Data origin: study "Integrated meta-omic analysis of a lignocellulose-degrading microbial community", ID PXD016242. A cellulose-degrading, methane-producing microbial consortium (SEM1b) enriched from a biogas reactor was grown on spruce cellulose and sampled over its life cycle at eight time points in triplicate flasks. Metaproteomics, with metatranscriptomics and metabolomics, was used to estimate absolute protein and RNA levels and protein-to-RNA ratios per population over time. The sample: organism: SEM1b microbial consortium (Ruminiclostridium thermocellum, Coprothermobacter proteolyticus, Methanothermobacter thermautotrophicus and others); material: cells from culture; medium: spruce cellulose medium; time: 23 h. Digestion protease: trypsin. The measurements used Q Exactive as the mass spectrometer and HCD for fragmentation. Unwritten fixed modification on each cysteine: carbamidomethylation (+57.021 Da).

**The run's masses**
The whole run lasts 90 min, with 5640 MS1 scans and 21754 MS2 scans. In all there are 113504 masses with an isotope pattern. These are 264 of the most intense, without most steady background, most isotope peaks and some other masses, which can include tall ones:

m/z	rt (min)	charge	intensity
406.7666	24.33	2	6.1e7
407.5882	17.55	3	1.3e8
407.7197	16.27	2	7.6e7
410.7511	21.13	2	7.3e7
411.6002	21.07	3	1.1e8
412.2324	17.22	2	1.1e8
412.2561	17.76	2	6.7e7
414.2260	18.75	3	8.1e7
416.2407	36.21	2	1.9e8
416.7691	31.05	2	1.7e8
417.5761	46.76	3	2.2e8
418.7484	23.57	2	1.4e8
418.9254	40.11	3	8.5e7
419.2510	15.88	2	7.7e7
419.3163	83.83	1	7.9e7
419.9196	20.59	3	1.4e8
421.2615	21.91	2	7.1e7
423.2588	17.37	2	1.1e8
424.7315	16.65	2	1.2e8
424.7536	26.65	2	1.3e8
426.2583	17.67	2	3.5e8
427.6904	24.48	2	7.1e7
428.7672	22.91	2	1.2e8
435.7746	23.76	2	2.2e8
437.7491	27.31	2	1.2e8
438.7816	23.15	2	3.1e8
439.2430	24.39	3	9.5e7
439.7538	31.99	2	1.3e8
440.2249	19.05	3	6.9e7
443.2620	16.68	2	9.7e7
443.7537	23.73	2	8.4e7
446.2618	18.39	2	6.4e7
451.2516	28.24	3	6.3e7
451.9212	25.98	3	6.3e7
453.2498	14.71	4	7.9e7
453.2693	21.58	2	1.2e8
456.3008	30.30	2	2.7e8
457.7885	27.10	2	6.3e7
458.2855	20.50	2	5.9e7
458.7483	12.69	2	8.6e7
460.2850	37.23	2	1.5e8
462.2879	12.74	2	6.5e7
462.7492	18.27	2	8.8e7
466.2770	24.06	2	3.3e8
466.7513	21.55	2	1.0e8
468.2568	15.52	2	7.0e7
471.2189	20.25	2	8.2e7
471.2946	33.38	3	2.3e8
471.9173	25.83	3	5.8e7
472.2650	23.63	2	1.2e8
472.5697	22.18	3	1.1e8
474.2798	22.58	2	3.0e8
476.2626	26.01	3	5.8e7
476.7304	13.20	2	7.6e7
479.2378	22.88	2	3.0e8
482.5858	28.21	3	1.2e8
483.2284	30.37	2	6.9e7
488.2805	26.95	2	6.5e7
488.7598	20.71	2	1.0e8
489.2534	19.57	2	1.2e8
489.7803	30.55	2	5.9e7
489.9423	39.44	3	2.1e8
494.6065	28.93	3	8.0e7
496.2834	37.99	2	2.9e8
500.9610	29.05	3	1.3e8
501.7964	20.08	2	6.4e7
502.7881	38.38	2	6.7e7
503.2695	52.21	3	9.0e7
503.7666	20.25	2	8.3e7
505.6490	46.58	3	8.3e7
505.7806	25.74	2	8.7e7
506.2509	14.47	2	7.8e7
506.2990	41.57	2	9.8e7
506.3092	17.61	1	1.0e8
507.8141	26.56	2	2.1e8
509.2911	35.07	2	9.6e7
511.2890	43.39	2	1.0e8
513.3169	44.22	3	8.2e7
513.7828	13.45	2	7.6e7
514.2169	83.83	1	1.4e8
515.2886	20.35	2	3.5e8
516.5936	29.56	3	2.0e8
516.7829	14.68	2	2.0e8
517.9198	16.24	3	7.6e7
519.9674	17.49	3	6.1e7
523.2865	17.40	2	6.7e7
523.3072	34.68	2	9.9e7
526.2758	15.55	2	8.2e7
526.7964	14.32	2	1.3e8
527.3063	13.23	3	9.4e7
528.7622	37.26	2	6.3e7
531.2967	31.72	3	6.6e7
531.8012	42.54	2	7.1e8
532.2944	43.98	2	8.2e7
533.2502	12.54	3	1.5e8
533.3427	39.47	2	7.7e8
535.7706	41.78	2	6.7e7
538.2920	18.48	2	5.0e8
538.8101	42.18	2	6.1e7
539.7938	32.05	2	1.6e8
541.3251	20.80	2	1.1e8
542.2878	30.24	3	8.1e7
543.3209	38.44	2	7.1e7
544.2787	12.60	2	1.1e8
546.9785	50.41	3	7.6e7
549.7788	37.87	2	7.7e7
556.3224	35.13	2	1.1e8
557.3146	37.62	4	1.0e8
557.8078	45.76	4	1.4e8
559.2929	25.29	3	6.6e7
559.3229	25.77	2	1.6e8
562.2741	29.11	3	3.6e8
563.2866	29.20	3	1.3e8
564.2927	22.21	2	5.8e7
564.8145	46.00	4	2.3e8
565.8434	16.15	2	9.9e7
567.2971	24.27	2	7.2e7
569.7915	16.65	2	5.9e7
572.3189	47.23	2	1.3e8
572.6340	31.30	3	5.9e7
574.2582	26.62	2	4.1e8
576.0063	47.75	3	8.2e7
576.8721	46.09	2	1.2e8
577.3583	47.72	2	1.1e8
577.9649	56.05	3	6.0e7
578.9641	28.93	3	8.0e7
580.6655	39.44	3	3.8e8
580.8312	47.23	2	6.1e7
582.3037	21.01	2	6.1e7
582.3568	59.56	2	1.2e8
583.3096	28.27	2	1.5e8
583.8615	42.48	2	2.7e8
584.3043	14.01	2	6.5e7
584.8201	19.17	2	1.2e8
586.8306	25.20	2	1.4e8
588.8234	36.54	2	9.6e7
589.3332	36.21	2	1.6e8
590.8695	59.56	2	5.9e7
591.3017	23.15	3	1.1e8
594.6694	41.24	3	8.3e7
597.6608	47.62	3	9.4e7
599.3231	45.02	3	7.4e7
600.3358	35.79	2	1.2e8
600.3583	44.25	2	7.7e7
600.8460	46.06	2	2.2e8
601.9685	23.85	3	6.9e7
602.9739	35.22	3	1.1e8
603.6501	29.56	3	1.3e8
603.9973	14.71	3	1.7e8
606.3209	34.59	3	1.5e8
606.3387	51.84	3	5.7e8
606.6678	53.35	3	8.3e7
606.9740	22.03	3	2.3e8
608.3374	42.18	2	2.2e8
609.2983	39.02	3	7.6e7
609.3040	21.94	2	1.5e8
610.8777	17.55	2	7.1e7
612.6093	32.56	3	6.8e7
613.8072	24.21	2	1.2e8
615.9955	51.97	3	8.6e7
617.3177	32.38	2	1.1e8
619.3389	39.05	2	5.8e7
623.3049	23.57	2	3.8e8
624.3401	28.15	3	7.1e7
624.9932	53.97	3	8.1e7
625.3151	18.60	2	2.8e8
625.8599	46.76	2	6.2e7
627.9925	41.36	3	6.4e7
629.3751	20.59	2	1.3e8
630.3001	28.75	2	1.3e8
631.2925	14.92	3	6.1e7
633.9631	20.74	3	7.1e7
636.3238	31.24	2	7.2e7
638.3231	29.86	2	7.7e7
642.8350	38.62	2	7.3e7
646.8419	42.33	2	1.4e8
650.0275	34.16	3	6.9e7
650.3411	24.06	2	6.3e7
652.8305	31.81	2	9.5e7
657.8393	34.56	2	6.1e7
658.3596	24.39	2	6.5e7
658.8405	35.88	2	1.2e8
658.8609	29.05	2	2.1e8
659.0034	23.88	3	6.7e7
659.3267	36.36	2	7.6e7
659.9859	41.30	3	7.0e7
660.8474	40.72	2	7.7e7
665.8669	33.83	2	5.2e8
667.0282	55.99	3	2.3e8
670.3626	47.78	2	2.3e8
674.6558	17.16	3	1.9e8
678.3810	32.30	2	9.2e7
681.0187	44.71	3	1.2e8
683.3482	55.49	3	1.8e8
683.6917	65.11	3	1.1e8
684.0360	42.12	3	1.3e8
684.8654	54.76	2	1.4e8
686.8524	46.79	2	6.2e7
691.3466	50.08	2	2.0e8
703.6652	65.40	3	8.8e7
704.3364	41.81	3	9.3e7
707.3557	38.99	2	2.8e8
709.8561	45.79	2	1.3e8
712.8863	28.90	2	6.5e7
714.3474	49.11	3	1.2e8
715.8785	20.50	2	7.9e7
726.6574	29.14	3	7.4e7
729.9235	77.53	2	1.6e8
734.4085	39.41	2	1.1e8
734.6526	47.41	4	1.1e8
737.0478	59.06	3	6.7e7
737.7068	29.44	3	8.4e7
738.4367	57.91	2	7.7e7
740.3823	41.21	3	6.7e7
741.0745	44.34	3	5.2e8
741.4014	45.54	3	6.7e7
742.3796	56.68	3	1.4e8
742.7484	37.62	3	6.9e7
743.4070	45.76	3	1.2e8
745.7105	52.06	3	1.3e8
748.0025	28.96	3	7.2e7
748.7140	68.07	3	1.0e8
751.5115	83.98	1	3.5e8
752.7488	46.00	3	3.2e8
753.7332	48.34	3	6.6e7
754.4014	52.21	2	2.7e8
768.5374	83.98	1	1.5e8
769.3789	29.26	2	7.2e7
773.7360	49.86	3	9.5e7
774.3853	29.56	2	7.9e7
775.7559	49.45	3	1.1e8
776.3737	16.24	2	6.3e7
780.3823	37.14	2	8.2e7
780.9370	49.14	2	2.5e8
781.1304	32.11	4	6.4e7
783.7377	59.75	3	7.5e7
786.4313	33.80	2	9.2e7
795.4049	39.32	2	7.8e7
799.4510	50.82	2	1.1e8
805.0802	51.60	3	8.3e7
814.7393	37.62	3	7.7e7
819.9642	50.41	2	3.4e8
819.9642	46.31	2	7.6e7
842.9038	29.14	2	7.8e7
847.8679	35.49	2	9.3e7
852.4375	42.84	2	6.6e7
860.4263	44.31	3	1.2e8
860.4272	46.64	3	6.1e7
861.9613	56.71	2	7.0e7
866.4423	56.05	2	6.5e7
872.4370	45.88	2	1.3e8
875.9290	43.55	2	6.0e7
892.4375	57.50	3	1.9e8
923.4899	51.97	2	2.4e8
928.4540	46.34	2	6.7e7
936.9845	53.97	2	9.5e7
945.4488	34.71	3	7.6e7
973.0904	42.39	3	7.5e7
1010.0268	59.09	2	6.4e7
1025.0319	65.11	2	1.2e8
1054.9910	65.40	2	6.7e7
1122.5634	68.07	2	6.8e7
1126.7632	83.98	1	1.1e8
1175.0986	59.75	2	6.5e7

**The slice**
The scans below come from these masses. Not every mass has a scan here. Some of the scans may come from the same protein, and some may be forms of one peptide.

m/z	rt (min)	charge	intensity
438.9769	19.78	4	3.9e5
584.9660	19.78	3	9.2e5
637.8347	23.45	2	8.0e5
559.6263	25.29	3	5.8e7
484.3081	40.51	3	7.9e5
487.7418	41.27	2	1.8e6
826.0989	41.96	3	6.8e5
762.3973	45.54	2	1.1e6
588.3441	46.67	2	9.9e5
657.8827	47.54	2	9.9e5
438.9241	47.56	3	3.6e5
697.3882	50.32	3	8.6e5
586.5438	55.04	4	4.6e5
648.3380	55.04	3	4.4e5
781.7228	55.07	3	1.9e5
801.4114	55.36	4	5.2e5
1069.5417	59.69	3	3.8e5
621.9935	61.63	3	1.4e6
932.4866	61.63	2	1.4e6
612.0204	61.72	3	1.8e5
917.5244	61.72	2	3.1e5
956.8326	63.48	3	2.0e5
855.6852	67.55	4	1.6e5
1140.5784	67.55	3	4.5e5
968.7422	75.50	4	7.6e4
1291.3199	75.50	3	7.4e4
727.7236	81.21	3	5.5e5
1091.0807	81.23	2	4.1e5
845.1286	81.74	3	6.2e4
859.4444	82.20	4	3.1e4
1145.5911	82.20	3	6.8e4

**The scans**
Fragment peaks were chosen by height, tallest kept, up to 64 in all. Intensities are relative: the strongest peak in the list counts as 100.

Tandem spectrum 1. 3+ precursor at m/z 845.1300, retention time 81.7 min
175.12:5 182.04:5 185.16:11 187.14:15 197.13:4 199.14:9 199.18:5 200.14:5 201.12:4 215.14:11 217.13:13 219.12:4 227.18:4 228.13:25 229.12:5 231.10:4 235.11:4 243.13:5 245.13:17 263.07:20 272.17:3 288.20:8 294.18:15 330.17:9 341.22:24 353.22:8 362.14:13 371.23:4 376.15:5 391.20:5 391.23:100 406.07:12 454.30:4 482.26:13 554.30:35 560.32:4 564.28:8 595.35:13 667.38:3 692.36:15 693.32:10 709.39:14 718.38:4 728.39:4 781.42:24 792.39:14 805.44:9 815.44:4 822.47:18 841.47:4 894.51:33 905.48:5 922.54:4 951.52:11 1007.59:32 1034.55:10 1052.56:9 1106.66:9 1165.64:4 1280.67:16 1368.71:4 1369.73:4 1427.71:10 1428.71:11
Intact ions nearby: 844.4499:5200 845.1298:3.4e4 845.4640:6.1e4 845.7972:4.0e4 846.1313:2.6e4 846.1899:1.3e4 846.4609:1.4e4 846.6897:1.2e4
Suggested sequence: [Gln->pyro-Glu]-QLKELNIETIDM[Oxidation]VIINLYPFK (99%)
Identified fragments: y3 at 391.23; y4 at 554.30; y7 at 894.51; y8 at 1007.59; LN internal at 228.13; y6 at 781.42; LNI internal at 341.22; DM[Oxidation] internal at 263.07; b7 at 822.47; PF internal at 245.13; b11 at 1280.67; b6-NH3 at 692.36; TI-CO internal at 187.14; y2 at 294.18; b6 at 709.39; DM[Oxidation]V internal at 362.14; b4 at 482.26; PF-CO internal at 217.13; b5 at 595.35; TI internal at 215.14; b12+i at 1428.71; b8 at 951.52; b9-H2O at 1034.55; b12 at 1427.71; y9 at 1106.66; TID internal at 330.17; b9 at 1052.56; b7-NH3 at 805.44; b3 at 353.22; II-CO internal at 199.18; EL internal at 243.13; NLY internal at 391.20; IDM[Oxidation] internal at 376.15; LN-CO internal at 200.14; ID internal at 229.12; ET internal at 231.10; ID-CO internal at 201.12; IINL internal at 454.30; b10 at 1165.64; y11 at 1368.71; a2 at 197.13; II internal at 227.18; LKE internal at 371.23; y5 at 667.38

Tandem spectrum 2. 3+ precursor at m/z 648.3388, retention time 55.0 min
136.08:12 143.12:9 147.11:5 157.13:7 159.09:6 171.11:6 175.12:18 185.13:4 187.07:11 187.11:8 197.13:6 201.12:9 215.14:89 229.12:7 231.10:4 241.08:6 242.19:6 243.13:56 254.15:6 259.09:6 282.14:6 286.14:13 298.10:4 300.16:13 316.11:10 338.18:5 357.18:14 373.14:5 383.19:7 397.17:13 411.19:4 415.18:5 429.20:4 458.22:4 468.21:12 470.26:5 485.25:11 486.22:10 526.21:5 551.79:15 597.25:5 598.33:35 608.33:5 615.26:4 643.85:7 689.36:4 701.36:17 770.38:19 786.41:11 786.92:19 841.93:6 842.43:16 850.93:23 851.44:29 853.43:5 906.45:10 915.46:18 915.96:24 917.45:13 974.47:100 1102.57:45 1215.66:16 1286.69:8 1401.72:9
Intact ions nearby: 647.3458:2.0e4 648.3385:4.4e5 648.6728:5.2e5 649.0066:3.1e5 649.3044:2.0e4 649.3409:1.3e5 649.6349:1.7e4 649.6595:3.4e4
Suggested sequence: IEEGIDALKGFGDIFYR (99%)
Identified fragments: y8 at 974.47; a2 at 215.14; b2 at 243.13; y9 at 1102.57; y4 at 598.33; y15²⁺+i at 851.44; y16²⁺+i at 915.96; y15²⁺ at 850.93; y6 at 770.38; y14²⁺+i at 786.92; y16²⁺ at 915.46; y1 at 175.12; y12²⁺ at 701.36; y10 at 1215.66; y9²⁺ at 551.79; GIDA internal at 357.18; y7 at 917.45; GID internal at 286.14; EGI internal at 300.16; Imm-Y at 136.08; y14²⁺ at 786.41; y3 at 485.25; EG internal at 187.07; y16-H2O²⁺ at 906.45; EEG internal at 316.11; y12 at 1401.72; ID-CO internal at 201.12; GI-CO internal at 143.12; y11 at 1286.69; y11²⁺ at 643.85; ID internal at 229.12; AL-CO internal at 157.13; y15-H2O²⁺ at 841.93; EE-H2O internal at 241.08; LK internal at 242.19; EE internal at 259.09; EGI-H2O internal at 282.14; GI internal at 171.11; y2 at 338.18; y10²⁺ at 608.33; EGID internal at 415.18; EE-CO internal at 231.10; EEG-H2O internal at 298.10; b4-H2O at 411.19; b4 at 429.20; AL internal at 185.13

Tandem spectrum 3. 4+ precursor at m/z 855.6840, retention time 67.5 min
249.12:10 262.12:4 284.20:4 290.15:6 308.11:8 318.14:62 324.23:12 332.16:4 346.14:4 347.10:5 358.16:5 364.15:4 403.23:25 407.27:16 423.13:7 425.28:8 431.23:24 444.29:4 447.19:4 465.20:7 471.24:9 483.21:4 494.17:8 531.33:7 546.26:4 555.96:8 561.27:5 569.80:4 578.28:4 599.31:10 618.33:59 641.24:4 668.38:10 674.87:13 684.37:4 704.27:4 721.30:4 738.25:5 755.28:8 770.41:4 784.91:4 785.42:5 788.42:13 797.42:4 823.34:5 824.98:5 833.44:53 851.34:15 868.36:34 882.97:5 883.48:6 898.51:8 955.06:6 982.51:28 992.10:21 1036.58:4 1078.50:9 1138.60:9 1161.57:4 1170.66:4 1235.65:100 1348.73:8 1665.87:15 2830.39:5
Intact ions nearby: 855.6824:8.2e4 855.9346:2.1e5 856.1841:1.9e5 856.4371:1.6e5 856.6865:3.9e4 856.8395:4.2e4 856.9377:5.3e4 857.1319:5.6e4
Suggested sequence: FCDAFNIPIITFTDVPGYLPGVGQEHSGVIR (99%)
Identified fragments: y12 at 1235.65; PGY internal at 318.14; y12²⁺ at 618.33; y16²⁺ at 833.44; b7 at 868.36; y9 at 982.51; PGYL internal at 431.23; y16 at 1665.87; b7-NH3 at 851.34; y13²⁺ at 674.87; IPI internal at 324.23; y6 at 668.38; TF internal at 249.12; y11 at 1138.60; b9 at 1078.50; y16³⁺ at 555.96; b6 at 755.28; PIIT internal at 425.28; y13 at 1348.73; b2 at 308.11; b4 at 494.17; y5 at 531.33; b3 at 423.13; TFTD internal at 465.20; y17²⁺+i at 883.48; y15²⁺+i at 785.42; y17²⁺ at 882.97; CDA internal at 347.10; b6-NH3 at 738.25; FTD internal at 364.15; y15²⁺ at 784.91; y11²⁺ at 569.80; y4 at 444.29; y7 at 797.42; b5 at 641.24; FN internal at 262.12; FTD-H2O internal at 346.14

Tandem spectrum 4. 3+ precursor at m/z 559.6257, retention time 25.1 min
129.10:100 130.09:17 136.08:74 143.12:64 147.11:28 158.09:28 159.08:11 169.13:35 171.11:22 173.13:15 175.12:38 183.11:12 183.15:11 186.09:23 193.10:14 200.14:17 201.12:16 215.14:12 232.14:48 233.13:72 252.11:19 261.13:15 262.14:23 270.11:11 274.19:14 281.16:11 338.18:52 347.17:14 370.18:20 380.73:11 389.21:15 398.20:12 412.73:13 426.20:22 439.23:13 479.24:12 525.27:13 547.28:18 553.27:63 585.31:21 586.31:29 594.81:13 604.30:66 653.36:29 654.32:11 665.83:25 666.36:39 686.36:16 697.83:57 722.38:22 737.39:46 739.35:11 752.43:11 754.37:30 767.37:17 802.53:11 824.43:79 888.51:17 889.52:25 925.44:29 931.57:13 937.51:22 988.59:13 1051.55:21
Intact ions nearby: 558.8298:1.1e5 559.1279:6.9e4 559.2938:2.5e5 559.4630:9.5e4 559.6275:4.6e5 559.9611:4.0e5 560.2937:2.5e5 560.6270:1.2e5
Suggested sequence: KVPGDGVVTGYGSIDGR (99%)
Identified fragments: Imm-Y at 136.08; y6 at 604.30; y2 at 232.14; y1 at 175.12; b7 at 653.36; y9 at 925.44; y1-NH3 at 158.09; PGDGV internal at 426.20; y5 at 547.28; y7 at 767.37; y3 at 347.17; PGDGVV internal at 525.27; b4-NH3²⁺ at 183.11; PGD internal at 270.11; b8 at 752.43
Further peaks fit a co-eluting peptide: M[Oxidation]IINHNISALNTYR (3+), giving b2 at 261.13; y2 at 338.18; y3 at 439.23; y4 at 553.27; y5 at 666.36; y6 at 737.39; y8 at 937.51; y9 at 1051.55

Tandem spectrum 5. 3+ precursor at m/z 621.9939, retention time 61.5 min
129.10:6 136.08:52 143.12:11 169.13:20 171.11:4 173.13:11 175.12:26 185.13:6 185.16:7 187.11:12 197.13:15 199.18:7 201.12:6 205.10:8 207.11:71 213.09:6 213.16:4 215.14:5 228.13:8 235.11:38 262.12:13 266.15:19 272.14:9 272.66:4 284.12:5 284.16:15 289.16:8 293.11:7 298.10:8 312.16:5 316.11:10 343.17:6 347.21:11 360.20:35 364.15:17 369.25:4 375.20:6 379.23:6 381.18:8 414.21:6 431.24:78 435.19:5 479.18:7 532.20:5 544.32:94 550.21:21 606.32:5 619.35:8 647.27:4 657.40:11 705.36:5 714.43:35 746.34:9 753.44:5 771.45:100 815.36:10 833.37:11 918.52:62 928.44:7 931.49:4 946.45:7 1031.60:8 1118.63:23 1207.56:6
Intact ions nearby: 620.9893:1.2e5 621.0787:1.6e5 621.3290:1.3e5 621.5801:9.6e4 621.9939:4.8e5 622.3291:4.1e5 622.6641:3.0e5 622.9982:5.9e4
Suggested sequence: AYEADPVSIFGGIIAANR (99%)
Identified fragments: y8 at 771.45; y5 at 544.32; y4 at 431.24; a2 at 207.11; y9 at 918.52; Imm-Y at 136.08; b2 at 235.11; y3 at 360.20; y7 at 714.43; y1 at 175.12; y11 at 1118.63; b5 at 550.21; PV-CO internal at 169.13; PVS-H2O internal at 266.15; b3 at 364.15; PVS internal at 284.16; PV internal at 197.13; FGG internal at 262.12; VS internal at 187.11; y6 at 657.40; b8 at 833.37; GI-CO internal at 143.12; SI-CO internal at 173.13; b8-H2O at 815.36; EAD internal at 316.11; y2-NH3 at 272.14; b7 at 746.34; y2 at 289.16; FG internal at 205.10; y10 at 1031.60; GGI internal at 228.13; EAD-H2O internal at 298.10; YE internal at 293.11; b9-H2O at 928.44; YEAD internal at 479.18; b9 at 946.45; y4-NH3 at 414.21; IA internal at 185.13; SI internal at 201.12; y3-NH3 at 343.17; IFGG internal at 375.20; b12 at 1207.56; DP internal at 213.09; b4 at 435.19; ADP internal at 284.12; b5-H2O at 532.20; DPV internal at 312.16; b6 at 647.27; GI internal at 171.11; y5²⁺ at 272.66; IIAA internal at 369.25

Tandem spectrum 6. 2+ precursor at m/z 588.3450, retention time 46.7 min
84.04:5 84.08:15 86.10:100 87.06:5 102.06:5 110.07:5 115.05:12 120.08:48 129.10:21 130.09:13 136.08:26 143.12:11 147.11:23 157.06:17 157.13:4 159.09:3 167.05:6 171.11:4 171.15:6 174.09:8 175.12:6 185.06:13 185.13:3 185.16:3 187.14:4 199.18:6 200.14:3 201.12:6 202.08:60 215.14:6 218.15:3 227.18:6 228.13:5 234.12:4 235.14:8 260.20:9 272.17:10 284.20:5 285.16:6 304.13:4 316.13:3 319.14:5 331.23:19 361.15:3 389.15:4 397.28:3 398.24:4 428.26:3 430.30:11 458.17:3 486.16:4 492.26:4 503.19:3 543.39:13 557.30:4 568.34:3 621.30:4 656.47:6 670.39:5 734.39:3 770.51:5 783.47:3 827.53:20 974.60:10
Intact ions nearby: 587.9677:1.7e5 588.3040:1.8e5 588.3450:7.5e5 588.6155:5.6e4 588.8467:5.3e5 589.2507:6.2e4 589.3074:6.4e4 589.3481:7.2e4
Suggested sequence: SNFGNILVALK (99%)
Identified fragments: Imm-L/I at 86.10; b2 at 202.08; Imm-F at 120.08; y1 at 147.11; y1-H2O at 129.10; y8 at 827.53; y3 at 331.23; Imm-K-NH3 at 84.08; y1-NH3 at 130.09; y5 at 543.39; b2-NH3 at 185.06; y4 at 430.30; VA-CO internal at 143.12; y9 at 974.60; y2 at 260.20; a2 at 174.09; y6 at 656.47; IL internal at 227.18; IL-CO internal at 199.18; GNI internal at 285.16; Imm-N at 87.06; y7 at 770.51; LVA internal at 284.20; NFG internal at 319.14; NI internal at 228.13; VA internal at 171.11; AL-CO internal at 157.13; b4-NH3 at 389.15; GNIL internal at 398.24; b5-NH3 at 503.19; NI-CO internal at 200.14; AL internal at 185.13; ILVA internal at 397.28

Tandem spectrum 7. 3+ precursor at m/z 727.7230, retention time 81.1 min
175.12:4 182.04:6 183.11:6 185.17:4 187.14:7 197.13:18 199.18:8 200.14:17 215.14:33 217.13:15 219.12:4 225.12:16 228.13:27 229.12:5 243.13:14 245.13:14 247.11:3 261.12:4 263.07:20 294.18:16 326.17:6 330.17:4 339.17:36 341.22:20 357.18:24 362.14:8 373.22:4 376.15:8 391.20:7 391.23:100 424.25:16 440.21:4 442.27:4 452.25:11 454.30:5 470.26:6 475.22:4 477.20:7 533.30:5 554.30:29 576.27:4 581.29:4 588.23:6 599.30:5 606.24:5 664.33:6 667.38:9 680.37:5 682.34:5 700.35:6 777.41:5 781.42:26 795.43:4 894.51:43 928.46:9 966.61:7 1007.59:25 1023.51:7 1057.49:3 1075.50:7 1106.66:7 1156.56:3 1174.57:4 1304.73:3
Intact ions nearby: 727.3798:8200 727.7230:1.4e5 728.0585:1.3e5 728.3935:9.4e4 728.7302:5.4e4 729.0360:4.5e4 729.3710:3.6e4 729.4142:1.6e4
Against scan 1, this peptide measures about 352.22 Da lighter. The peaks in common include scan 1's y2, y3, y4, y5, y6, y7, y8 and y9. Shifted by that mass: that scan's b6 to 357.18 (b3 here), b7 to 470.26 (b4 here), b8 to 599.30 (b5 here), b9 to 700.35 (b6 here), b11 to 928.46 (b8 here).
Suggested sequence: ELNIETIDM[Oxidation]VIINLYPFK (99%)
Identified fragments: y3 at 391.23; y7 at 894.51; b3-H2O at 339.17; a2 at 215.14; y4 at 554.30; LN internal at 228.13; y6 at 781.42; y8 at 1007.59; b3 at 357.18; LNI internal at 341.22; DM[Oxidation] internal at 263.07; LN-CO internal at 200.14; b2-H2O at 225.12; y2 at 294.18; PF-CO internal at 217.13; b2 at 243.13; PF internal at 245.13; b4-H2O at 452.25; y5 at 667.38; b8 at 928.46; DM[Oxidation]V internal at 362.14; IDM[Oxidation] internal at 376.15; b9 at 1075.50; TIDM[Oxidation] internal at 477.20; y9 at 1106.66; NLY internal at 391.20; b4 at 470.26; b6 at 700.35; b6-H2O at 682.34; ID internal at 229.12; IINL internal at 454.30; b5 at 599.30; y3-H2O at 373.22; b7-H2O at 795.43; TID internal at 330.17; b5-H2O at 581.29; a4 at 442.27; YP internal at 261.12; IDM[Oxidation]V internal at 475.22; M[Oxidation]V-CO internal at 219.12; b10 at 1174.57; y11-CH4SO at 1304.73; b9-H2O at 1057.49; b10-H2O at 1156.56; M[Oxidation]V internal at 247.11

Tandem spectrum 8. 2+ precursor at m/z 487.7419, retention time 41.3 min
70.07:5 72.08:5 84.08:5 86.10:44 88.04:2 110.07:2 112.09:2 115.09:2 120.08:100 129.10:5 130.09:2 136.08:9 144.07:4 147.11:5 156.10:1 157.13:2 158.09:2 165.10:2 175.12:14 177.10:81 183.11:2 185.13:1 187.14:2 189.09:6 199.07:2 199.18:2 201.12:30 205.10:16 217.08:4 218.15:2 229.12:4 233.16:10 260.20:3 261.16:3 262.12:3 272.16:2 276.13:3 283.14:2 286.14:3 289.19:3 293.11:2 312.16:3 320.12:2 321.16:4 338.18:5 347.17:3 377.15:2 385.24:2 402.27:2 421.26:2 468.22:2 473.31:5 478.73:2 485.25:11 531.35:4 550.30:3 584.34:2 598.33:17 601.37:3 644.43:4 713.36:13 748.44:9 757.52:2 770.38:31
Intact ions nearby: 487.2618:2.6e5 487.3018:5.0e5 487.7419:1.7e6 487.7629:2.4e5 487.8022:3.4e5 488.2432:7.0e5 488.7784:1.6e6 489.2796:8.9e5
Against scan 2, this peptide measures about 968.53 Da lighter. The peaks in common include scan 2's y1, y2, y3, y4 and y6.
Suggested sequence: GFGDIFYR (99%)
Identified fragments: Imm-F at 120.08; a2 at 177.10; Imm-L/I at 86.10; y6 at 770.38; DI-CO internal at 201.12; y4 at 598.33; b2 at 205.10; y1 at 175.12; y5 at 713.36; y3 at 485.25; IF-CO internal at 233.16; Imm-Y at 136.08; y2 at 338.18; y2-NH3 at 321.16; DI internal at 229.12; b3 at 262.12; GDI internal at 286.14; IF internal at 261.16; y3-NH3 at 468.22; y1-NH3 at 158.09; p-H2O²⁺ at 478.73; Imm-D at 88.04; FGD internal at 320.12; b4 at 377.15; Imm-R-NH3 at 112.09

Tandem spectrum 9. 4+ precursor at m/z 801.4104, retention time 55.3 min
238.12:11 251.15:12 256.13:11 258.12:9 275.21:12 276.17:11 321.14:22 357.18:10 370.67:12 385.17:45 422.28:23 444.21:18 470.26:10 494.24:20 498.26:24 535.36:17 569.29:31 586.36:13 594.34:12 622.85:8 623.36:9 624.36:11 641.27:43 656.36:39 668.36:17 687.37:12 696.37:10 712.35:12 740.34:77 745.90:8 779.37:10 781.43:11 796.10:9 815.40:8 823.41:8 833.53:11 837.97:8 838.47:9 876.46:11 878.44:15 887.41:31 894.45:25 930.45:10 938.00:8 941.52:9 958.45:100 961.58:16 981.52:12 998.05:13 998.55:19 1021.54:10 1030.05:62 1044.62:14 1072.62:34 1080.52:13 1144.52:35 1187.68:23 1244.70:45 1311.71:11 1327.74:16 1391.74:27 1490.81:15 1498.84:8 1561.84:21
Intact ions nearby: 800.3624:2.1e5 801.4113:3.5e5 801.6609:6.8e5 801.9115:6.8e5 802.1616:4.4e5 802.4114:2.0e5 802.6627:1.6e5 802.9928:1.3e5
Suggested sequence: HLGADM[Oxidation]VFAWPSAEIAVM[Oxidation]GPEGAANIIFKK (99%)
Identified fragments: b9 at 958.45; b7 at 740.34; y20²⁺ at 1030.05; PSAE internal at 385.17; y12 at 1244.70; b6 at 641.27; b10 at 1144.52; y10-H2O at 1072.62; PSAEIA internal at 569.29; b8 at 887.41; y13 at 1391.74; b9-CH4SO at 894.45; PSAEI internal at 498.26; y3 at 422.28; y11 at 1187.68; b6²⁺ at 321.14; y15 at 1561.84; b5 at 494.24; y20-CH4SO²⁺+i at 998.55; b8²⁺ at 444.21; y4 at 535.36; y9 at 961.58; y13-CH4SO at 1327.74; y14 at 1490.81; b10-CH4SO at 1080.52; y20-CH4SO²⁺ at 998.05; y2 at 275.21; b7²⁺ at 370.67; y19²⁺ at 981.52; y13-H2O²⁺ at 687.37; a7 at 712.35; y11²⁺ at 594.34; b2 at 251.15; PSA internal at 256.13; PSA-H2O internal at 238.12; y15²⁺ at 781.43; FK internal at 276.17; y7 at 833.53; y20-NH3²⁺ at 1021.54; a9 at 930.45; y13²⁺ at 696.37; LGAD internal at 357.18; AW internal at 258.12; y16²⁺+i at 838.47; y12²⁺+i at 623.36; y18²⁺ at 938.00; y14²⁺ at 745.90; y12²⁺ at 622.85; b8-CH4SO at 823.41; y16²⁺ at 837.97

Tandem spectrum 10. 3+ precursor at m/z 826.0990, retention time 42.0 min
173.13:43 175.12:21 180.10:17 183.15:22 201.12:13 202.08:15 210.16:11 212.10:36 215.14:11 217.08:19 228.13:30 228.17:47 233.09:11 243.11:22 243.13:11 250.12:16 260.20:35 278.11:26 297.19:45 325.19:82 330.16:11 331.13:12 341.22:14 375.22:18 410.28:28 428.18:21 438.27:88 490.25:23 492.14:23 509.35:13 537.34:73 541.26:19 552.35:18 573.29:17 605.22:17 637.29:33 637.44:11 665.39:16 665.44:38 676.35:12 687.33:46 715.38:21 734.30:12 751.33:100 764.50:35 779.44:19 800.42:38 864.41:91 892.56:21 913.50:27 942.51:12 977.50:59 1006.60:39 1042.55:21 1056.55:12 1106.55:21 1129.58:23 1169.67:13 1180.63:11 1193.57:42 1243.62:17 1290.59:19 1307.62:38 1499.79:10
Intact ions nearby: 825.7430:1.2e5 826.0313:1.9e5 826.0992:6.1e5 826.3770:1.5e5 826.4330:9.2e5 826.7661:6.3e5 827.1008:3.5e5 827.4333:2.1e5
Suggested sequence: KVPGGLLVQNYNSELLNM[Oxidation]DDLK (99%)
Identified fragments: y6 at 751.33; y7 at 864.41; b9-NH3²⁺ at 438.27; PGGL internal at 325.19; PGGLLV internal at 537.34; y8 at 977.50; b2 at 228.17; y6-CH4SO at 687.33; y10 at 1193.57; b10 at 1006.60; y7-CH4SO at 800.42; y11 at 1307.62; PGG internal at 212.10; y2 at 260.20; b8 at 764.50; y5 at 637.29; VQ internal at 228.13; y8-CH4SO at 913.50; NY internal at 278.11; y10-CH4SO at 1129.58; NM[Oxidation]DD internal at 492.14; y4 at 490.25; QN internal at 243.11; y9 at 1106.55; b9 at 892.56; SE internal at 217.08; y11-NH3 at 1290.59; b6 at 552.35; y3 at 375.22; y11-CH4SO at 1243.62; y5-CH4SO at 573.29; NY-CO internal at 250.12; NS internal at 202.08; LVQ internal at 341.22; b11 at 1169.67; y6-NH3 at 734.30; NSE internal at 331.13; b2-H2O at 210.16; SEL internal at 330.16; EL-CO internal at 215.14; EL internal at 243.13; b14 at 1499.79

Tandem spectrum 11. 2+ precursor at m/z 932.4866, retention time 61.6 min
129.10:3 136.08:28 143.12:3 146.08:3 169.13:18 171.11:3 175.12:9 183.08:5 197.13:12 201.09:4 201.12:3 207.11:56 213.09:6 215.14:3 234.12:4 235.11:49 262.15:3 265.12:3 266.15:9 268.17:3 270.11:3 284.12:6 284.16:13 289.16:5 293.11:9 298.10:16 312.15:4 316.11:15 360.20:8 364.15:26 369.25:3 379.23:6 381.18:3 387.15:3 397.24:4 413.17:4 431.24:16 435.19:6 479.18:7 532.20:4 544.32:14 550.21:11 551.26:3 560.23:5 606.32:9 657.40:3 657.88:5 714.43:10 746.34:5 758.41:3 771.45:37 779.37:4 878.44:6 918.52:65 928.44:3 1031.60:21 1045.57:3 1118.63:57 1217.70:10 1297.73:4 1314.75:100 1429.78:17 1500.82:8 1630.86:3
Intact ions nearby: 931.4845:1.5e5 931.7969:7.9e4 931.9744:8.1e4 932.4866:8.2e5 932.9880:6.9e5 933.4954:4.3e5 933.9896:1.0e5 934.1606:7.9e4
The same neutral mass as scan 5, in a different charge state and at about the same time. Shared peaks include scan 5's y4, y5, y6, y7, y8, y9, y10 and y11.
Suggested sequence: AYEADPVSIFGGIIAANR (99%)
Identified fragments: y13 at 1314.75; y9 at 918.52; y11 at 1118.63; a2 at 207.11; b2 at 235.11; y8 at 771.45; Imm-Y at 136.08; b3 at 364.15; y10 at 1031.60; PV-CO internal at 169.13; y14 at 1429.78; y4 at 431.24; EAD-H2O internal at 298.10; EAD internal at 316.11; y5 at 544.32; PVS internal at 284.16; PV internal at 197.13; b5 at 550.21; y12 at 1217.70; y7 at 714.43; YE internal at 293.11; PVS-H2O internal at 266.15; y1 at 175.12; y3 at 360.20; y15 at 1500.82; YEAD internal at 479.18; DP internal at 213.09; b4 at 435.19; ADP internal at 284.12; y13²⁺ at 657.88; EA-H2O internal at 183.08; b7 at 746.34; y2 at 289.16; DPV internal at 312.15; EA internal at 201.09; b5-H2O at 532.20; PVSI internal at 397.24; y13-NH3 at 1297.73; EADP internal at 413.17; GI-CO internal at 143.12; YE-CO internal at 265.12; IIAA internal at 369.25; y6 at 657.40; GI internal at 171.11; b9-H2O at 928.44; SI internal at 201.12

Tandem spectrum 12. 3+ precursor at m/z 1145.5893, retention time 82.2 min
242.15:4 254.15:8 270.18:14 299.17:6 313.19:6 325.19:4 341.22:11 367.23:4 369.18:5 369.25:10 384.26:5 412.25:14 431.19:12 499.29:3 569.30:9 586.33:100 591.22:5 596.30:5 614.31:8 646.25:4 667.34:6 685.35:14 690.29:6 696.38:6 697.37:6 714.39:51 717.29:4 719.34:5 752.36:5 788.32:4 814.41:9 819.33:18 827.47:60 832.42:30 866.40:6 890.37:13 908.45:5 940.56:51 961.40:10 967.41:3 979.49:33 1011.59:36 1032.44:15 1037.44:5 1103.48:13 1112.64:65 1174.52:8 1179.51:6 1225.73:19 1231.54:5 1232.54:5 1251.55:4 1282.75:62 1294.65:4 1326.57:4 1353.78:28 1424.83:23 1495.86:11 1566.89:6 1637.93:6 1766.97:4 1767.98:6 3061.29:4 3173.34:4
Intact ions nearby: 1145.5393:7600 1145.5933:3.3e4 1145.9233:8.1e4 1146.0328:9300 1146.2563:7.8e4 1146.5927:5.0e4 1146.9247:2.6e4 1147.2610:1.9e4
Suggested sequence: GAVLASDAFFPFADCVEAAAAAGITAIIQPGGSIR (98%)
Identified fragments: y6 at 586.33; y11 at 1112.64; y13 at 1282.75; y8 at 827.47; y9 at 940.56; y7 at 714.39; y10 at 1011.59; b10 at 979.49; b9 at 832.42; y14 at 1353.78; y15 at 1424.83; y12 at 1225.73; b8 at 685.35; b5 at 412.25; PFAD internal at 431.19; b4 at 341.22; y16 at 1495.86; y6-NH3 at 569.30; b9-H2O at 814.41; b7 at 614.31; b8-H2O at 667.34; AAGI internal at 313.19; y18 at 1637.93; y7-H2O at 696.38; y7-NH3 at 697.37; y19+i at 1767.98; PFADCV internal at 690.29; y17 at 1566.89; PFADC internal at 591.22; a5 at 384.26; b7-H2O at 596.30; b13 at 1294.65; IQ internal at 242.15; y19 at 1766.97; b6 at 499.29

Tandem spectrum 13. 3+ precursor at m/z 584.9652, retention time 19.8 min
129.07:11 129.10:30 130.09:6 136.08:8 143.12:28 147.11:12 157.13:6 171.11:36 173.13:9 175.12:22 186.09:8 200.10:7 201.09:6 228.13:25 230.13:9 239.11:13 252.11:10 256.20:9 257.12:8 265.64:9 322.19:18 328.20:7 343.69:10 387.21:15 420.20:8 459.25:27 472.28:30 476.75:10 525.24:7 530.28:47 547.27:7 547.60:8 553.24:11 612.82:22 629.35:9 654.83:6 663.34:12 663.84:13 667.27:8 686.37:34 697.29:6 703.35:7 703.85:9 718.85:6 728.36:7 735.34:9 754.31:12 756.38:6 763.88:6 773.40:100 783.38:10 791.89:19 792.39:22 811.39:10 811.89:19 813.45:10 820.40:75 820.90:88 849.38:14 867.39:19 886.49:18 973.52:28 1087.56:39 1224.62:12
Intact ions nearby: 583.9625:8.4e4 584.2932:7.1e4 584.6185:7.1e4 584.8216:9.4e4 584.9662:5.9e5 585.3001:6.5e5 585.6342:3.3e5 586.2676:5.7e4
Suggested sequence: LGGAETHNSISGVAHFR (99%)
Identified fragments: y7 at 773.40; y16²⁺+i at 820.90; y16²⁺ at 820.40; y4 at 530.28; y10 at 1087.56; b2 at 171.11; y6 at 686.37; y9 at 973.52; a2 at 143.12; y3 at 459.25; b3 at 228.13; y1 at 175.12; y11²⁺ at 612.82; y15²⁺+i at 792.39; b9 at 867.39; y15²⁺ at 791.89; y16-NH3²⁺ at 811.89; y2 at 322.19; y8 at 886.49; y7²⁺ at 387.21; b9-H2O at 849.38; TH internal at 239.11; y12²⁺+i at 663.84; y12²⁺ at 663.34; y11 at 1224.62; y16-H2O²⁺ at 811.39; y6²⁺ at 343.69; y15-NH3²⁺ at 783.38; HN internal at 252.11; y5 at 629.35; y4²⁺ at 265.64; y3²⁺ at 230.13; y16³⁺+i at 547.60; GGA internal at 186.09; y16³⁺ at 547.27; y7-NH3 at 756.38; y12-NH3²⁺ at 654.83; y13-H2O²⁺ at 718.85; AE internal at 201.09
Further peaks fit a co-eluting peptide: AGAGVNNIPVEK (2+), giving b2 at 129.07; y1 at 147.11; b3 at 200.10; b4 at 257.12; y4 at 472.28; y7 at 813.45

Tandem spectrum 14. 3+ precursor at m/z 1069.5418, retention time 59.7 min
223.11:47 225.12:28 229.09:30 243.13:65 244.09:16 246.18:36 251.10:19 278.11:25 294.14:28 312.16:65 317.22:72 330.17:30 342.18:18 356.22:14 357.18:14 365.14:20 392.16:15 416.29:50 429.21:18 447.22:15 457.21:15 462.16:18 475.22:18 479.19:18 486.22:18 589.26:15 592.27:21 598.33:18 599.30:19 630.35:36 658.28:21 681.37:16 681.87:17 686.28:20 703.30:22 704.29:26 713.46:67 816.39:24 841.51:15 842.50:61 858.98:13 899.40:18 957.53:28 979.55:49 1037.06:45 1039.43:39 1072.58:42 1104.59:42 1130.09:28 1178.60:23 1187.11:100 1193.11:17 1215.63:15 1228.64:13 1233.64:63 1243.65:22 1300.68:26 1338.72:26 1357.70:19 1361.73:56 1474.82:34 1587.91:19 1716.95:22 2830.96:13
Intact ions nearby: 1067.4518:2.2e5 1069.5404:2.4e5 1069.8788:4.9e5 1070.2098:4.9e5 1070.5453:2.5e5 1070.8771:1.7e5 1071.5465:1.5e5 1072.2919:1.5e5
Suggested sequence: ELSYNNINDAN[Deamidated]GAIEIIKEFDEPTVVAVK (99%)
Identified fragments: y22²⁺ at 1187.11; y3 at 317.22; y7 at 713.46; b3-H2O at 312.16; b2 at 243.13; y11 at 1233.64; y8 at 842.50; y12 at 1361.73; y4 at 416.29; y18²⁺ at 979.55; SY-CO internal at 223.11; y19²⁺ at 1037.06; y10 at 1104.59; y20²⁺ at 1072.58; y2 at 246.18; y13 at 1474.82; b3 at 330.17; NN internal at 229.09; y9 at 957.53; y21²⁺ at 1130.09; b2-H2O at 225.12; b6-NH3 at 704.29; y24²⁺ at 1300.68; YN internal at 278.11; b7-H2O at 816.39; y22-NH3²⁺ at 1178.60; y15 at 1716.95; y23²⁺ at 1243.65; b6-H2O at 703.30; SYN internal at 365.14; SY internal at 251.10; y25²⁺ at 1357.70; y14 at 1587.91; SYNN internal at 479.19; NNI internal at 342.18; b4-H2O at 475.22; y12²⁺+i at 681.87; AN[Deamidated]G internal at 244.09; y12²⁺ at 681.37; NIND internal at 457.21; y11-H2O at 1215.63; YNN internal at 392.16; b5-H2O at 589.26; N[Deamidated]GAI internal at 357.18; IEI internal at 356.22; y15²⁺ at 858.98

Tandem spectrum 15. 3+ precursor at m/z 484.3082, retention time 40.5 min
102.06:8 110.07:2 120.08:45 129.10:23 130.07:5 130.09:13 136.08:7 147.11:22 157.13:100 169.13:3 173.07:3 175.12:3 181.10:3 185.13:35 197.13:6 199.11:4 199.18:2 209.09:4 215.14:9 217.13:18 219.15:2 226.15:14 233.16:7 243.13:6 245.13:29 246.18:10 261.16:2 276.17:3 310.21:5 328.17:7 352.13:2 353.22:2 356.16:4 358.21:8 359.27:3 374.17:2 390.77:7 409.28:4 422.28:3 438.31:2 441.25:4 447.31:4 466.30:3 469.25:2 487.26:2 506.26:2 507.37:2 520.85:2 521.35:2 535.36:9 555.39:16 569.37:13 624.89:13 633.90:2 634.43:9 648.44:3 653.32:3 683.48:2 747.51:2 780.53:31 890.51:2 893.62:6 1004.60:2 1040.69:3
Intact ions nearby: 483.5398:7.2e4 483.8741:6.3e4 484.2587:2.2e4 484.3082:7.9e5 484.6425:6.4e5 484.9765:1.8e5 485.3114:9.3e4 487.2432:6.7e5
Suggested sequence: ALEPFLPKPVLVK (99%)
Identified fragments: a2 at 157.13; Imm-F at 120.08; b2 at 185.13; y7 at 780.53; PF internal at 245.13; y1-H2O at 129.10; y1 at 147.11; PF-CO internal at 217.13; y5 at 555.39; PK internal at 226.15; y11-H2O²⁺ at 624.89; y10²⁺ at 569.37; y1-NH3 at 130.09; y2 at 246.18; PKPVLV internal at 634.43; LE-CO internal at 215.14; PKPVL internal at 535.36; Imm-E at 102.06; PFL internal at 358.21; y7²⁺ at 390.77; FL-CO internal at 233.16; LE internal at 243.13; y8 at 893.62; PV internal at 197.13; PVL internal at 310.21; PVLV internal at 409.28; y8²⁺ at 447.31; EPF-H2O internal at 356.16; PKPV internal at 422.28; y9 at 1040.69; y3 at 359.27; PV-CO internal at 169.13; y6 at 683.48; EPF internal at 374.17; y11²⁺ at 633.90; y9²⁺+i at 521.35; LEPF internal at 487.26; KPVL internal at 438.31; y9²⁺ at 520.85; FL internal at 261.16

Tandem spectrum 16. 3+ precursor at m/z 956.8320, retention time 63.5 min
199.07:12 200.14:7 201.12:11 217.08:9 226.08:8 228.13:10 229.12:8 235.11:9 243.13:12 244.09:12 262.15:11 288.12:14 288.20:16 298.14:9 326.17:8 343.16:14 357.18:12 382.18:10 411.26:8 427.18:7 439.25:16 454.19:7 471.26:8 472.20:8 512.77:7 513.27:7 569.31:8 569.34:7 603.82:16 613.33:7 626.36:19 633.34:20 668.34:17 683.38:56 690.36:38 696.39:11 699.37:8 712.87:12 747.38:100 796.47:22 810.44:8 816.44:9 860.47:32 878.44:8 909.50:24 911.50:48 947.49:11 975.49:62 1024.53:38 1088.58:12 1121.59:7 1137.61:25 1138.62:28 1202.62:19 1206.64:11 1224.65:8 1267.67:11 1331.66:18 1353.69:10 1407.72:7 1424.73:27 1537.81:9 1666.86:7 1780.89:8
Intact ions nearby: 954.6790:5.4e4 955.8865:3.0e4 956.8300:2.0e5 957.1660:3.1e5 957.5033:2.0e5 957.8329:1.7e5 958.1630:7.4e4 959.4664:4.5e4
Suggested sequence: [Gln->pyro-Glu]-QTILKENVDLSEAIENIDIGGPTM[Oxidation]IR (99%)
Identified fragments: y7 at 747.38; y9 at 975.49; y7-CH4SO at 683.38; y9-CH4SO at 911.50; b9 at 1024.53; y6 at 690.36; y8 at 860.47; y11-CH4SO at 1138.62; b13 at 1424.73; b10 at 1137.61; b8 at 909.50; y8-CH4SO at 796.47; y5 at 633.34; y6-CH4SO at 626.36; y11 at 1202.62; y12 at 1331.66; b12-H2O²⁺ at 668.34; y2 at 288.20; b11-H2O²⁺ at 603.82; b4 at 439.25; ENV internal at 343.16; SEA internal at 288.12; IEN internal at 357.18; y10 at 1088.58; IE internal at 243.13; EN internal at 244.09; b13²⁺ at 712.87; SE-H2O internal at 199.07; y12-CH4SO at 1267.67; b11-H2O at 1206.64; b6 at 696.39; b17²⁺ at 947.49; LS internal at 201.12; b12 at 1353.69; NI internal at 228.13; SE internal at 217.08; b14 at 1537.81; b3 at 326.17; DL internal at 229.12; b11 at 1224.65; ENID internal at 472.20; b7 at 810.44; EN-H2O internal at 226.08; b10²⁺ at 569.31; KENV internal at 471.26; b16 at 1780.89; a4 at 411.26; y5-CH4SO at 569.34; b9²⁺+i at 513.27; b15 at 1666.86; b9²⁺ at 512.77; NI-CO internal at 200.14

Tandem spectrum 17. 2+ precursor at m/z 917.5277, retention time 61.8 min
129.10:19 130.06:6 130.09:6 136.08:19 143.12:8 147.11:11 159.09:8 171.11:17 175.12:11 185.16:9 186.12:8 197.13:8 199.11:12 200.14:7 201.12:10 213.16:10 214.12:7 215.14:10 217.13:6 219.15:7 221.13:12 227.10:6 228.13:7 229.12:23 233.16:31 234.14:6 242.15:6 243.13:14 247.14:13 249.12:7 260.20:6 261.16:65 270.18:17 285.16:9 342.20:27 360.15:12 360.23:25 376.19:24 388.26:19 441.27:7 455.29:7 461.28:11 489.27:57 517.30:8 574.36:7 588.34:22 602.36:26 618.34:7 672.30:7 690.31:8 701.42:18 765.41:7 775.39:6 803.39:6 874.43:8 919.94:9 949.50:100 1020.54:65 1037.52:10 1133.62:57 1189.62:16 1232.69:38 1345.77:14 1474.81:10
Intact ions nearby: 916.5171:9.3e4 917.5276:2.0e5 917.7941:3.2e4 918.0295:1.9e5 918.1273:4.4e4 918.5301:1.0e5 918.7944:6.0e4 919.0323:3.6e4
Suggested sequence: IFVEIVIAPSFTEGALK (99%)
Identified fragments: y9 at 949.50; y10 at 1020.54; b2 at 261.16; b4 at 489.27; y11 at 1133.62; y12 at 1232.69; a2 at 233.16; VEI internal at 342.20; b5 at 602.36; b3 at 360.23; FVE internal at 376.19; VE internal at 229.12; y4 at 388.26; y1-H2O at 129.10; b6 at 701.42; y13 at 1345.77; EI internal at 243.13; FV internal at 247.14; FT-CO internal at 221.13; a4 at 461.28; y1 at 147.11; IV internal at 213.16; y14 at 1474.81; EI-CO internal at 215.14; VE-CO internal at 201.12; IV-CO internal at 185.16; y5 at 517.30; FT internal at 249.12; VEIV internal at 441.27; FV-CO internal at 219.15; EIVI internal at 455.29; a5 at 574.36; y6 at 618.34; y7 at 765.41; y1-NH3 at 130.09; GAL internal at 242.15; y2 at 260.20

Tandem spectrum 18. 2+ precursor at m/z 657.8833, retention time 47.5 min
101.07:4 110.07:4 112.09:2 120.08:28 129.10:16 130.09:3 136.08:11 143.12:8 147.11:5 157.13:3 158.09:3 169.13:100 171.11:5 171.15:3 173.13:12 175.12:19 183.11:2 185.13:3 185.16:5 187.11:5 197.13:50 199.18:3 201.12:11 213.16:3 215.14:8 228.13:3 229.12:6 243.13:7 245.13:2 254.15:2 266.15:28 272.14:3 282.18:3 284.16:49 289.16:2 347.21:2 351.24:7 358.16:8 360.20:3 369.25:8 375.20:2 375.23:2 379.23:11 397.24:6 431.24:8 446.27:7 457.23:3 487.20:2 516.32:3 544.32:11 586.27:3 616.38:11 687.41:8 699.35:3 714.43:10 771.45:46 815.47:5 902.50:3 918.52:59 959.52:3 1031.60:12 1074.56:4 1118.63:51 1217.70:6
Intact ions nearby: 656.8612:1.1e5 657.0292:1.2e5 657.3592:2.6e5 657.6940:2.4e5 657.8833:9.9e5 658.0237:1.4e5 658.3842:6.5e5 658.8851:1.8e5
Against scan 11, the neutral mass is about 549.21 Da lighter. Recurring here: scan 11's y2, y3, y4, y7, y9, y10, y11 and y12. Moved by the same mass: that scan's b7 to 197.13 (b2 here).
Suggested sequence: PVSIFGGIIAANR (99%)
Identified fragments: a2 at 169.13; y9 at 918.52; y11 at 1118.63; b2 at 197.13; b3 at 284.16; b8 at 771.45; Imm-F at 120.08; b3-H2O at 266.15; y1 at 175.12; y10 at 1031.60; SI-CO internal at 173.13; SI internal at 201.12; b4-H2O at 379.23; y7 at 714.43; a4 at 369.25; y4 at 431.24; GI-CO internal at 143.12; b4 at 397.24; y12 at 1217.70; GI internal at 171.11; VS internal at 187.11; y3 at 360.20; GGI internal at 228.13; y2-NH3 at 272.14; IA-CO internal at 157.13; y1-NH3 at 158.09; IA internal at 185.13; IFGG internal at 375.20; Imm-R-NH3 at 112.09; y2 at 289.16; SI-H2O internal at 183.11

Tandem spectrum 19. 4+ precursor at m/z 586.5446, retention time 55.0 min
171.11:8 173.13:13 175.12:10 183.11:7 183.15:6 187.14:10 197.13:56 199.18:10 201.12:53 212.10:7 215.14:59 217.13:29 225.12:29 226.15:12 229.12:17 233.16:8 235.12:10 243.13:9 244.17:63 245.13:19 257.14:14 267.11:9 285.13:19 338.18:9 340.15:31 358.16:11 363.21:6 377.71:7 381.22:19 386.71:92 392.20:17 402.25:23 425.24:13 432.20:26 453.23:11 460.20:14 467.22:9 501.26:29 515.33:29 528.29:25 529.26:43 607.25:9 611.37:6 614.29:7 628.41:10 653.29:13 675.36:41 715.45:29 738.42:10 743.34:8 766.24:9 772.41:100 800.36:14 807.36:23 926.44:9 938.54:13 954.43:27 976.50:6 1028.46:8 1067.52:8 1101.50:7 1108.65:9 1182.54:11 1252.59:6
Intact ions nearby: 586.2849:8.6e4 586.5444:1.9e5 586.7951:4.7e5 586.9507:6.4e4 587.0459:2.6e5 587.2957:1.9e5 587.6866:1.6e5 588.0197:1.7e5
Suggested sequence: ELDLFSIHEEGPGFPFFHPK (90%)
Identified fragments: y6 at 772.41; y6²⁺ at 386.71; y2 at 244.17; a2 at 215.14; SI internal at 201.12; PFFH internal at 529.26; y5 at 675.36; b3-H2O at 340.15; FP-CO internal at 217.13; b2-H2O at 225.12; FFH internal at 432.20; y4 at 528.29; FH internal at 285.13; FP internal at 245.13; y3 at 381.22; FPF internal at 392.20; LD internal at 229.12; FH-CO internal at 257.14; SI-CO internal at 173.13; y2-H2O at 226.15; b3 at 358.16; b4-H2O at 453.23; HP internal at 235.12; y5²⁺ at 338.18; b2 at 243.13; SIHE internal at 467.22; HE internal at 267.11; SI-H2O internal at 183.11; GPG internal at 212.10; y8 at 976.50; y3-H2O at 363.21; b11-H2O at 1252.59

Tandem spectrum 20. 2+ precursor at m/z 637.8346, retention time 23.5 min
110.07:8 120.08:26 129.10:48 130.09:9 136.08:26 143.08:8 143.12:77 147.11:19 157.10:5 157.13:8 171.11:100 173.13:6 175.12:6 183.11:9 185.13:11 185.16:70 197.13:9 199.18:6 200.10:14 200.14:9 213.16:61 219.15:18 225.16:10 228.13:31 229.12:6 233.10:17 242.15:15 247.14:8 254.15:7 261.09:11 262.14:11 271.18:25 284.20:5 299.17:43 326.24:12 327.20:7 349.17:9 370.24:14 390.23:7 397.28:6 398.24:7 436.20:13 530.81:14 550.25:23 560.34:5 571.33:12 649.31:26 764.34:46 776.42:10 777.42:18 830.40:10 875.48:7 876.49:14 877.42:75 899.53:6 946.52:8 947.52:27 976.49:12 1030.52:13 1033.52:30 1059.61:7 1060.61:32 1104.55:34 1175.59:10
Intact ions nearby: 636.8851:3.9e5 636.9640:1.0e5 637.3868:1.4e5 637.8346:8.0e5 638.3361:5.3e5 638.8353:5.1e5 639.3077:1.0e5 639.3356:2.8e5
Suggested sequence: VAAGVLDVNSSDK (99%)
Identified fragments: b2 at 171.11; a2 at 143.12; y8 at 877.42; VL-CO internal at 185.16; VL internal at 213.16; y1-H2O at 129.10; y7 at 764.34; b4 at 299.17; y11 at 1104.55; AGV internal at 228.13; y10 at 1033.52; y6 at 649.31; a4 at 271.18; y5 at 550.25; y1 at 147.11; b3 at 242.15; a5 at 370.24; AAG internal at 200.10; y4 at 436.20; y9 at 976.49; y2 at 262.14; y12 at 1175.59; y3 at 349.17; y1-NH3 at 130.09; AA internal at 143.08; b5 at 398.24; LD internal at 229.12; GV internal at 157.10

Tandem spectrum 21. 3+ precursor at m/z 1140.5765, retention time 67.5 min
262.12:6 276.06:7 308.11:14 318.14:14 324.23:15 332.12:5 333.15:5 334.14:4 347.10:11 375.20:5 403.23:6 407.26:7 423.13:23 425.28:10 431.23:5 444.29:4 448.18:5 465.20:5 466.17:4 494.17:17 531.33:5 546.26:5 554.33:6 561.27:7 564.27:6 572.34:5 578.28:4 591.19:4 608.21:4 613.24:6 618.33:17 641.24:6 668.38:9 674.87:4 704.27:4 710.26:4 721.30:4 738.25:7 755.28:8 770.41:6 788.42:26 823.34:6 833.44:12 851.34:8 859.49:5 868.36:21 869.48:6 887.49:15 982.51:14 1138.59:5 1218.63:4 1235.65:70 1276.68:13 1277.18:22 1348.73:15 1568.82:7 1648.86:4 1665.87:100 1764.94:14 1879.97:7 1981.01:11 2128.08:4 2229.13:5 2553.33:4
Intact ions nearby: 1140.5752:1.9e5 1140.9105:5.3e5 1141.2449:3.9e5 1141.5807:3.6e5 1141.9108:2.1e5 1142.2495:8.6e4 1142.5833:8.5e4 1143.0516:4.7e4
Same neutral mass as scan 3, in a different charge state and at about the same time. Recurring here: that scan's y9, y11, y12, y12²⁺, y13, y13²⁺, y16 and y16²⁺.
Suggested sequence: FCDAFNIPIITFTDVPGYLPGVGQEHSGVIR (99%)
Identified fragments: y16 at 1665.87; y12 at 1235.65; b3 at 423.13; y24²⁺+i at 1277.18; b7 at 868.36; y12²⁺ at 618.33; b4 at 494.17; IPI internal at 324.23; y13 at 1348.73; y17 at 1764.94; y9 at 982.51; b2 at 308.11; PGY internal at 318.14; y24²⁺ at 1276.68; y16²⁺ at 833.44; CDA internal at 347.10; y19 at 1981.01; PIIT internal at 425.28; y6 at 668.38; b6 at 755.28; b7-NH3 at 851.34; CD internal at 276.06; y18 at 1879.97; y15 at 1568.82; b6-NH3 at 738.25; FN internal at 262.12; b5 at 641.24; a5 at 613.24; AFN internal at 333.15; y21 at 2229.13; y11 at 1138.59; PGYL internal at 431.23; DAFN internal at 448.18; y5 at 531.33; PIITF internal at 572.34; TFTD internal at 465.20; FNI internal at 375.20; y16-NH3 at 1648.86; y13²⁺ at 674.87; y20 at 2128.08; DAF internal at 334.14; a4 at 466.17; y4 at 444.29; y12-NH3 at 1218.63

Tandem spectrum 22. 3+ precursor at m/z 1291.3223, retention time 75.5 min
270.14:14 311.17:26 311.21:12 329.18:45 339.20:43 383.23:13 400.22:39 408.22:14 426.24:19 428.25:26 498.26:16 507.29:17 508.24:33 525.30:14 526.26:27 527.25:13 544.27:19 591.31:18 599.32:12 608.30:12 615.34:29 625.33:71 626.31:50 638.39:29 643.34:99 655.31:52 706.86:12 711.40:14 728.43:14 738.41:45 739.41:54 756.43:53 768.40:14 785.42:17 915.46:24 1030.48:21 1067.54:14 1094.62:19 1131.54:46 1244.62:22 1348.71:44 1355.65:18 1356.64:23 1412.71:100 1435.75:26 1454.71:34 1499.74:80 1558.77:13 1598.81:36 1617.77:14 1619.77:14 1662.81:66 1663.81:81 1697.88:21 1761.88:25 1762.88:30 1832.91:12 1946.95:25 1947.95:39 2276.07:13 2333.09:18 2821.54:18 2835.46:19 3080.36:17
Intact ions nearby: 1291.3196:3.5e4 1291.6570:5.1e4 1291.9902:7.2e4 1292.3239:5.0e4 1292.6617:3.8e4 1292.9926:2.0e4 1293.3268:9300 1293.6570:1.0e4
Suggested sequence: NTLASGVIPQISVIM[Oxidation]GPCAGGAVYSPAITDFIFM[Oxidation]VDK (99%)
Identified fragments: y12 at 1412.71; b7 at 643.34; y14+i at 1663.81; y13 at 1499.74; b7-H2O at 625.33; y14 at 1662.81; b8-NH3 at 739.41; b8 at 756.43; y5 at 655.31; b7-NH3 at 626.31; y9 at 1131.54; b3 at 329.18; b8-H2O at 738.41; y12-CH4SO at 1348.71; IPQ internal at 339.20; b4 at 400.22; y18+i at 1947.95; y14-CH4SO at 1598.81; y4 at 508.24; y15+i at 1762.88; PQISVI internal at 638.39; a7 at 615.34; b6-H2O at 526.26; y13-CH4SO at 1435.75; b3-H2O at 311.17; QISV internal at 428.25; y18 at 1946.95; y15 at 1761.88; y7 at 915.46; y10 at 1244.62; y15-CH4SO at 1697.88; y8 at 1030.48; PQIS internal at 426.24; b6 at 544.27; b11 at 1094.62; y5-CH4SO at 591.31; PAITD internal at 498.26; PQISV internal at 525.30; a8 at 728.43; y6 at 768.40; y9-CH4SO at 1067.54; y29²⁺ at 1558.77; b6-NH3 at 527.25; PAIT internal at 383.23; y12²⁺ at 706.86; y16 at 1832.91

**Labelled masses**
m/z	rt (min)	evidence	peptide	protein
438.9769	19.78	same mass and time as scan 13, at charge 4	LGGAETHNSISGVAHFR	Carboxyl transferase (A3DDA5)
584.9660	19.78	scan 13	LGGAETHNSISGVAHFR	Carboxyl transferase (A3DDA5)
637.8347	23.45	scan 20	VAAGVLDVNSSDK	Carboxyl transferase (A3DDA5)
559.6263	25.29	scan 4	KVPGDGVVTGYGSIDGR	Carboxyl transferase (A3DDA5)
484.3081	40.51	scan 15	ALEPFLPKPVLVK	gcvPB
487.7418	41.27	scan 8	GFGDIFYR	Carboxyl transferase (A3DDA5)
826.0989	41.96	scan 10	KVPGGLLVQNYNSELLNM[Oxidation]DDLK	purH
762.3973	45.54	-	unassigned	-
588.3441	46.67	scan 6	SNFGNILVALK	gcvPB
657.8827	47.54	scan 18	PVSIFGGIIAANR	purH
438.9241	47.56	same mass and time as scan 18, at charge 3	PVSIFGGIIAANR	purH
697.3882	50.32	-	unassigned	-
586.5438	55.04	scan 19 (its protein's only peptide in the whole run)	ELDLFSIHEEGPGFPFFHPK	thrS (rests on one peptide)
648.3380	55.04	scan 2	IEEGIDALKGFGDIFYR	Carboxyl transferase (A3DDA5)
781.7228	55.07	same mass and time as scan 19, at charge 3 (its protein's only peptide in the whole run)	ELDLFSIHEEGPGFPFFHPK	thrS (rests on one peptide)
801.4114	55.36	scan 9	HLGADM[Oxidation]VFAWPSAEIAVM[Oxidation]GPEGAANIIFKK	Carboxyl transferase (A3DDA5)
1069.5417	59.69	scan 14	ELSYNNINDAN[Deamidated]GAIEIIKEFDEPTVVAVK	purH
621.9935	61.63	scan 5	AYEADPVSIFGGIIAANR	purH
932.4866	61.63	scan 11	AYEADPVSIFGGIIAANR	purH
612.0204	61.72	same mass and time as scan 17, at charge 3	IFVEIVIAPSFTEGALK	purH
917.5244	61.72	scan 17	IFVEIVIAPSFTEGALK	purH
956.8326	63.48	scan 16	[Gln->pyro-Glu]-QTILKENVDLSEAIENIDIGGPTM[Oxidation]IR	purH
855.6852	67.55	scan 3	FCDAFNIPIITFTDVPGYLPGVGQEHSGVIR	Carboxyl transferase (A3DDA5)
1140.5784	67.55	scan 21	FCDAFNIPIITFTDVPGYLPGVGQEHSGVIR	Carboxyl transferase (A3DDA5)
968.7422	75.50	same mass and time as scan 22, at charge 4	NTLASGVIPQISVIM[Oxidation]GPCAGGAVYSPAITDFIFM[Oxidation]VDK	Carboxyl transferase (A3DDA5)
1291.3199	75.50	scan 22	NTLASGVIPQISVIM[Oxidation]GPCAGGAVYSPAITDFIFM[Oxidation]VDK	Carboxyl transferase (A3DDA5)
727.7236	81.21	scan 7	ELNIETIDM[Oxidation]VIINLYPFK	purH
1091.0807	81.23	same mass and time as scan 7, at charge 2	ELNIETIDM[Oxidation]VIINLYPFK	purH
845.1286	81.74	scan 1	[Gln->pyro-Glu]-QLKELNIETIDM[Oxidation]VIINLYPFK	purH
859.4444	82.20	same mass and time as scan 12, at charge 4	GAVLASDAFFPFADCVEAAAAAGITAIIQPGGSIR	purH
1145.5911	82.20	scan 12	GAVLASDAFFPFADCVEAAAAAGITAIIQPGGSIR	purH

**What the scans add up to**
- Scans 1, 5, 7, 10, 11, 12, 14, 16, 17 and 18: 9 peptides of Bifunctional purine biosynthesis protein PurH (purH, A3DEU9, Acetivibrio thermocellus). These scans cover residues 86-132, 246-274, 294-311, 324-340, 369-390 and 455-489 of its 514 residues.
- Scans 2, 3, 4, 8, 9, 13, 20, 21 and 22: 8 peptides of Carboxyl transferase (Cthe_0699, A3DDA5, Acetivibrio thermocellus). These scans cover residues 70-86, 135-188, 213-229, 330-342, 349-379 and 415-444 of its 516 residues.
- Scans 6 and 15: 2 peptides of Probable glycine dehydrogenase (decarboxylating) subunit 2 (gcvPB, B5Y9D3, Coprothermobacter proteolyticus). These scans cover residues 285-297 and 322-332 of its 480 residues.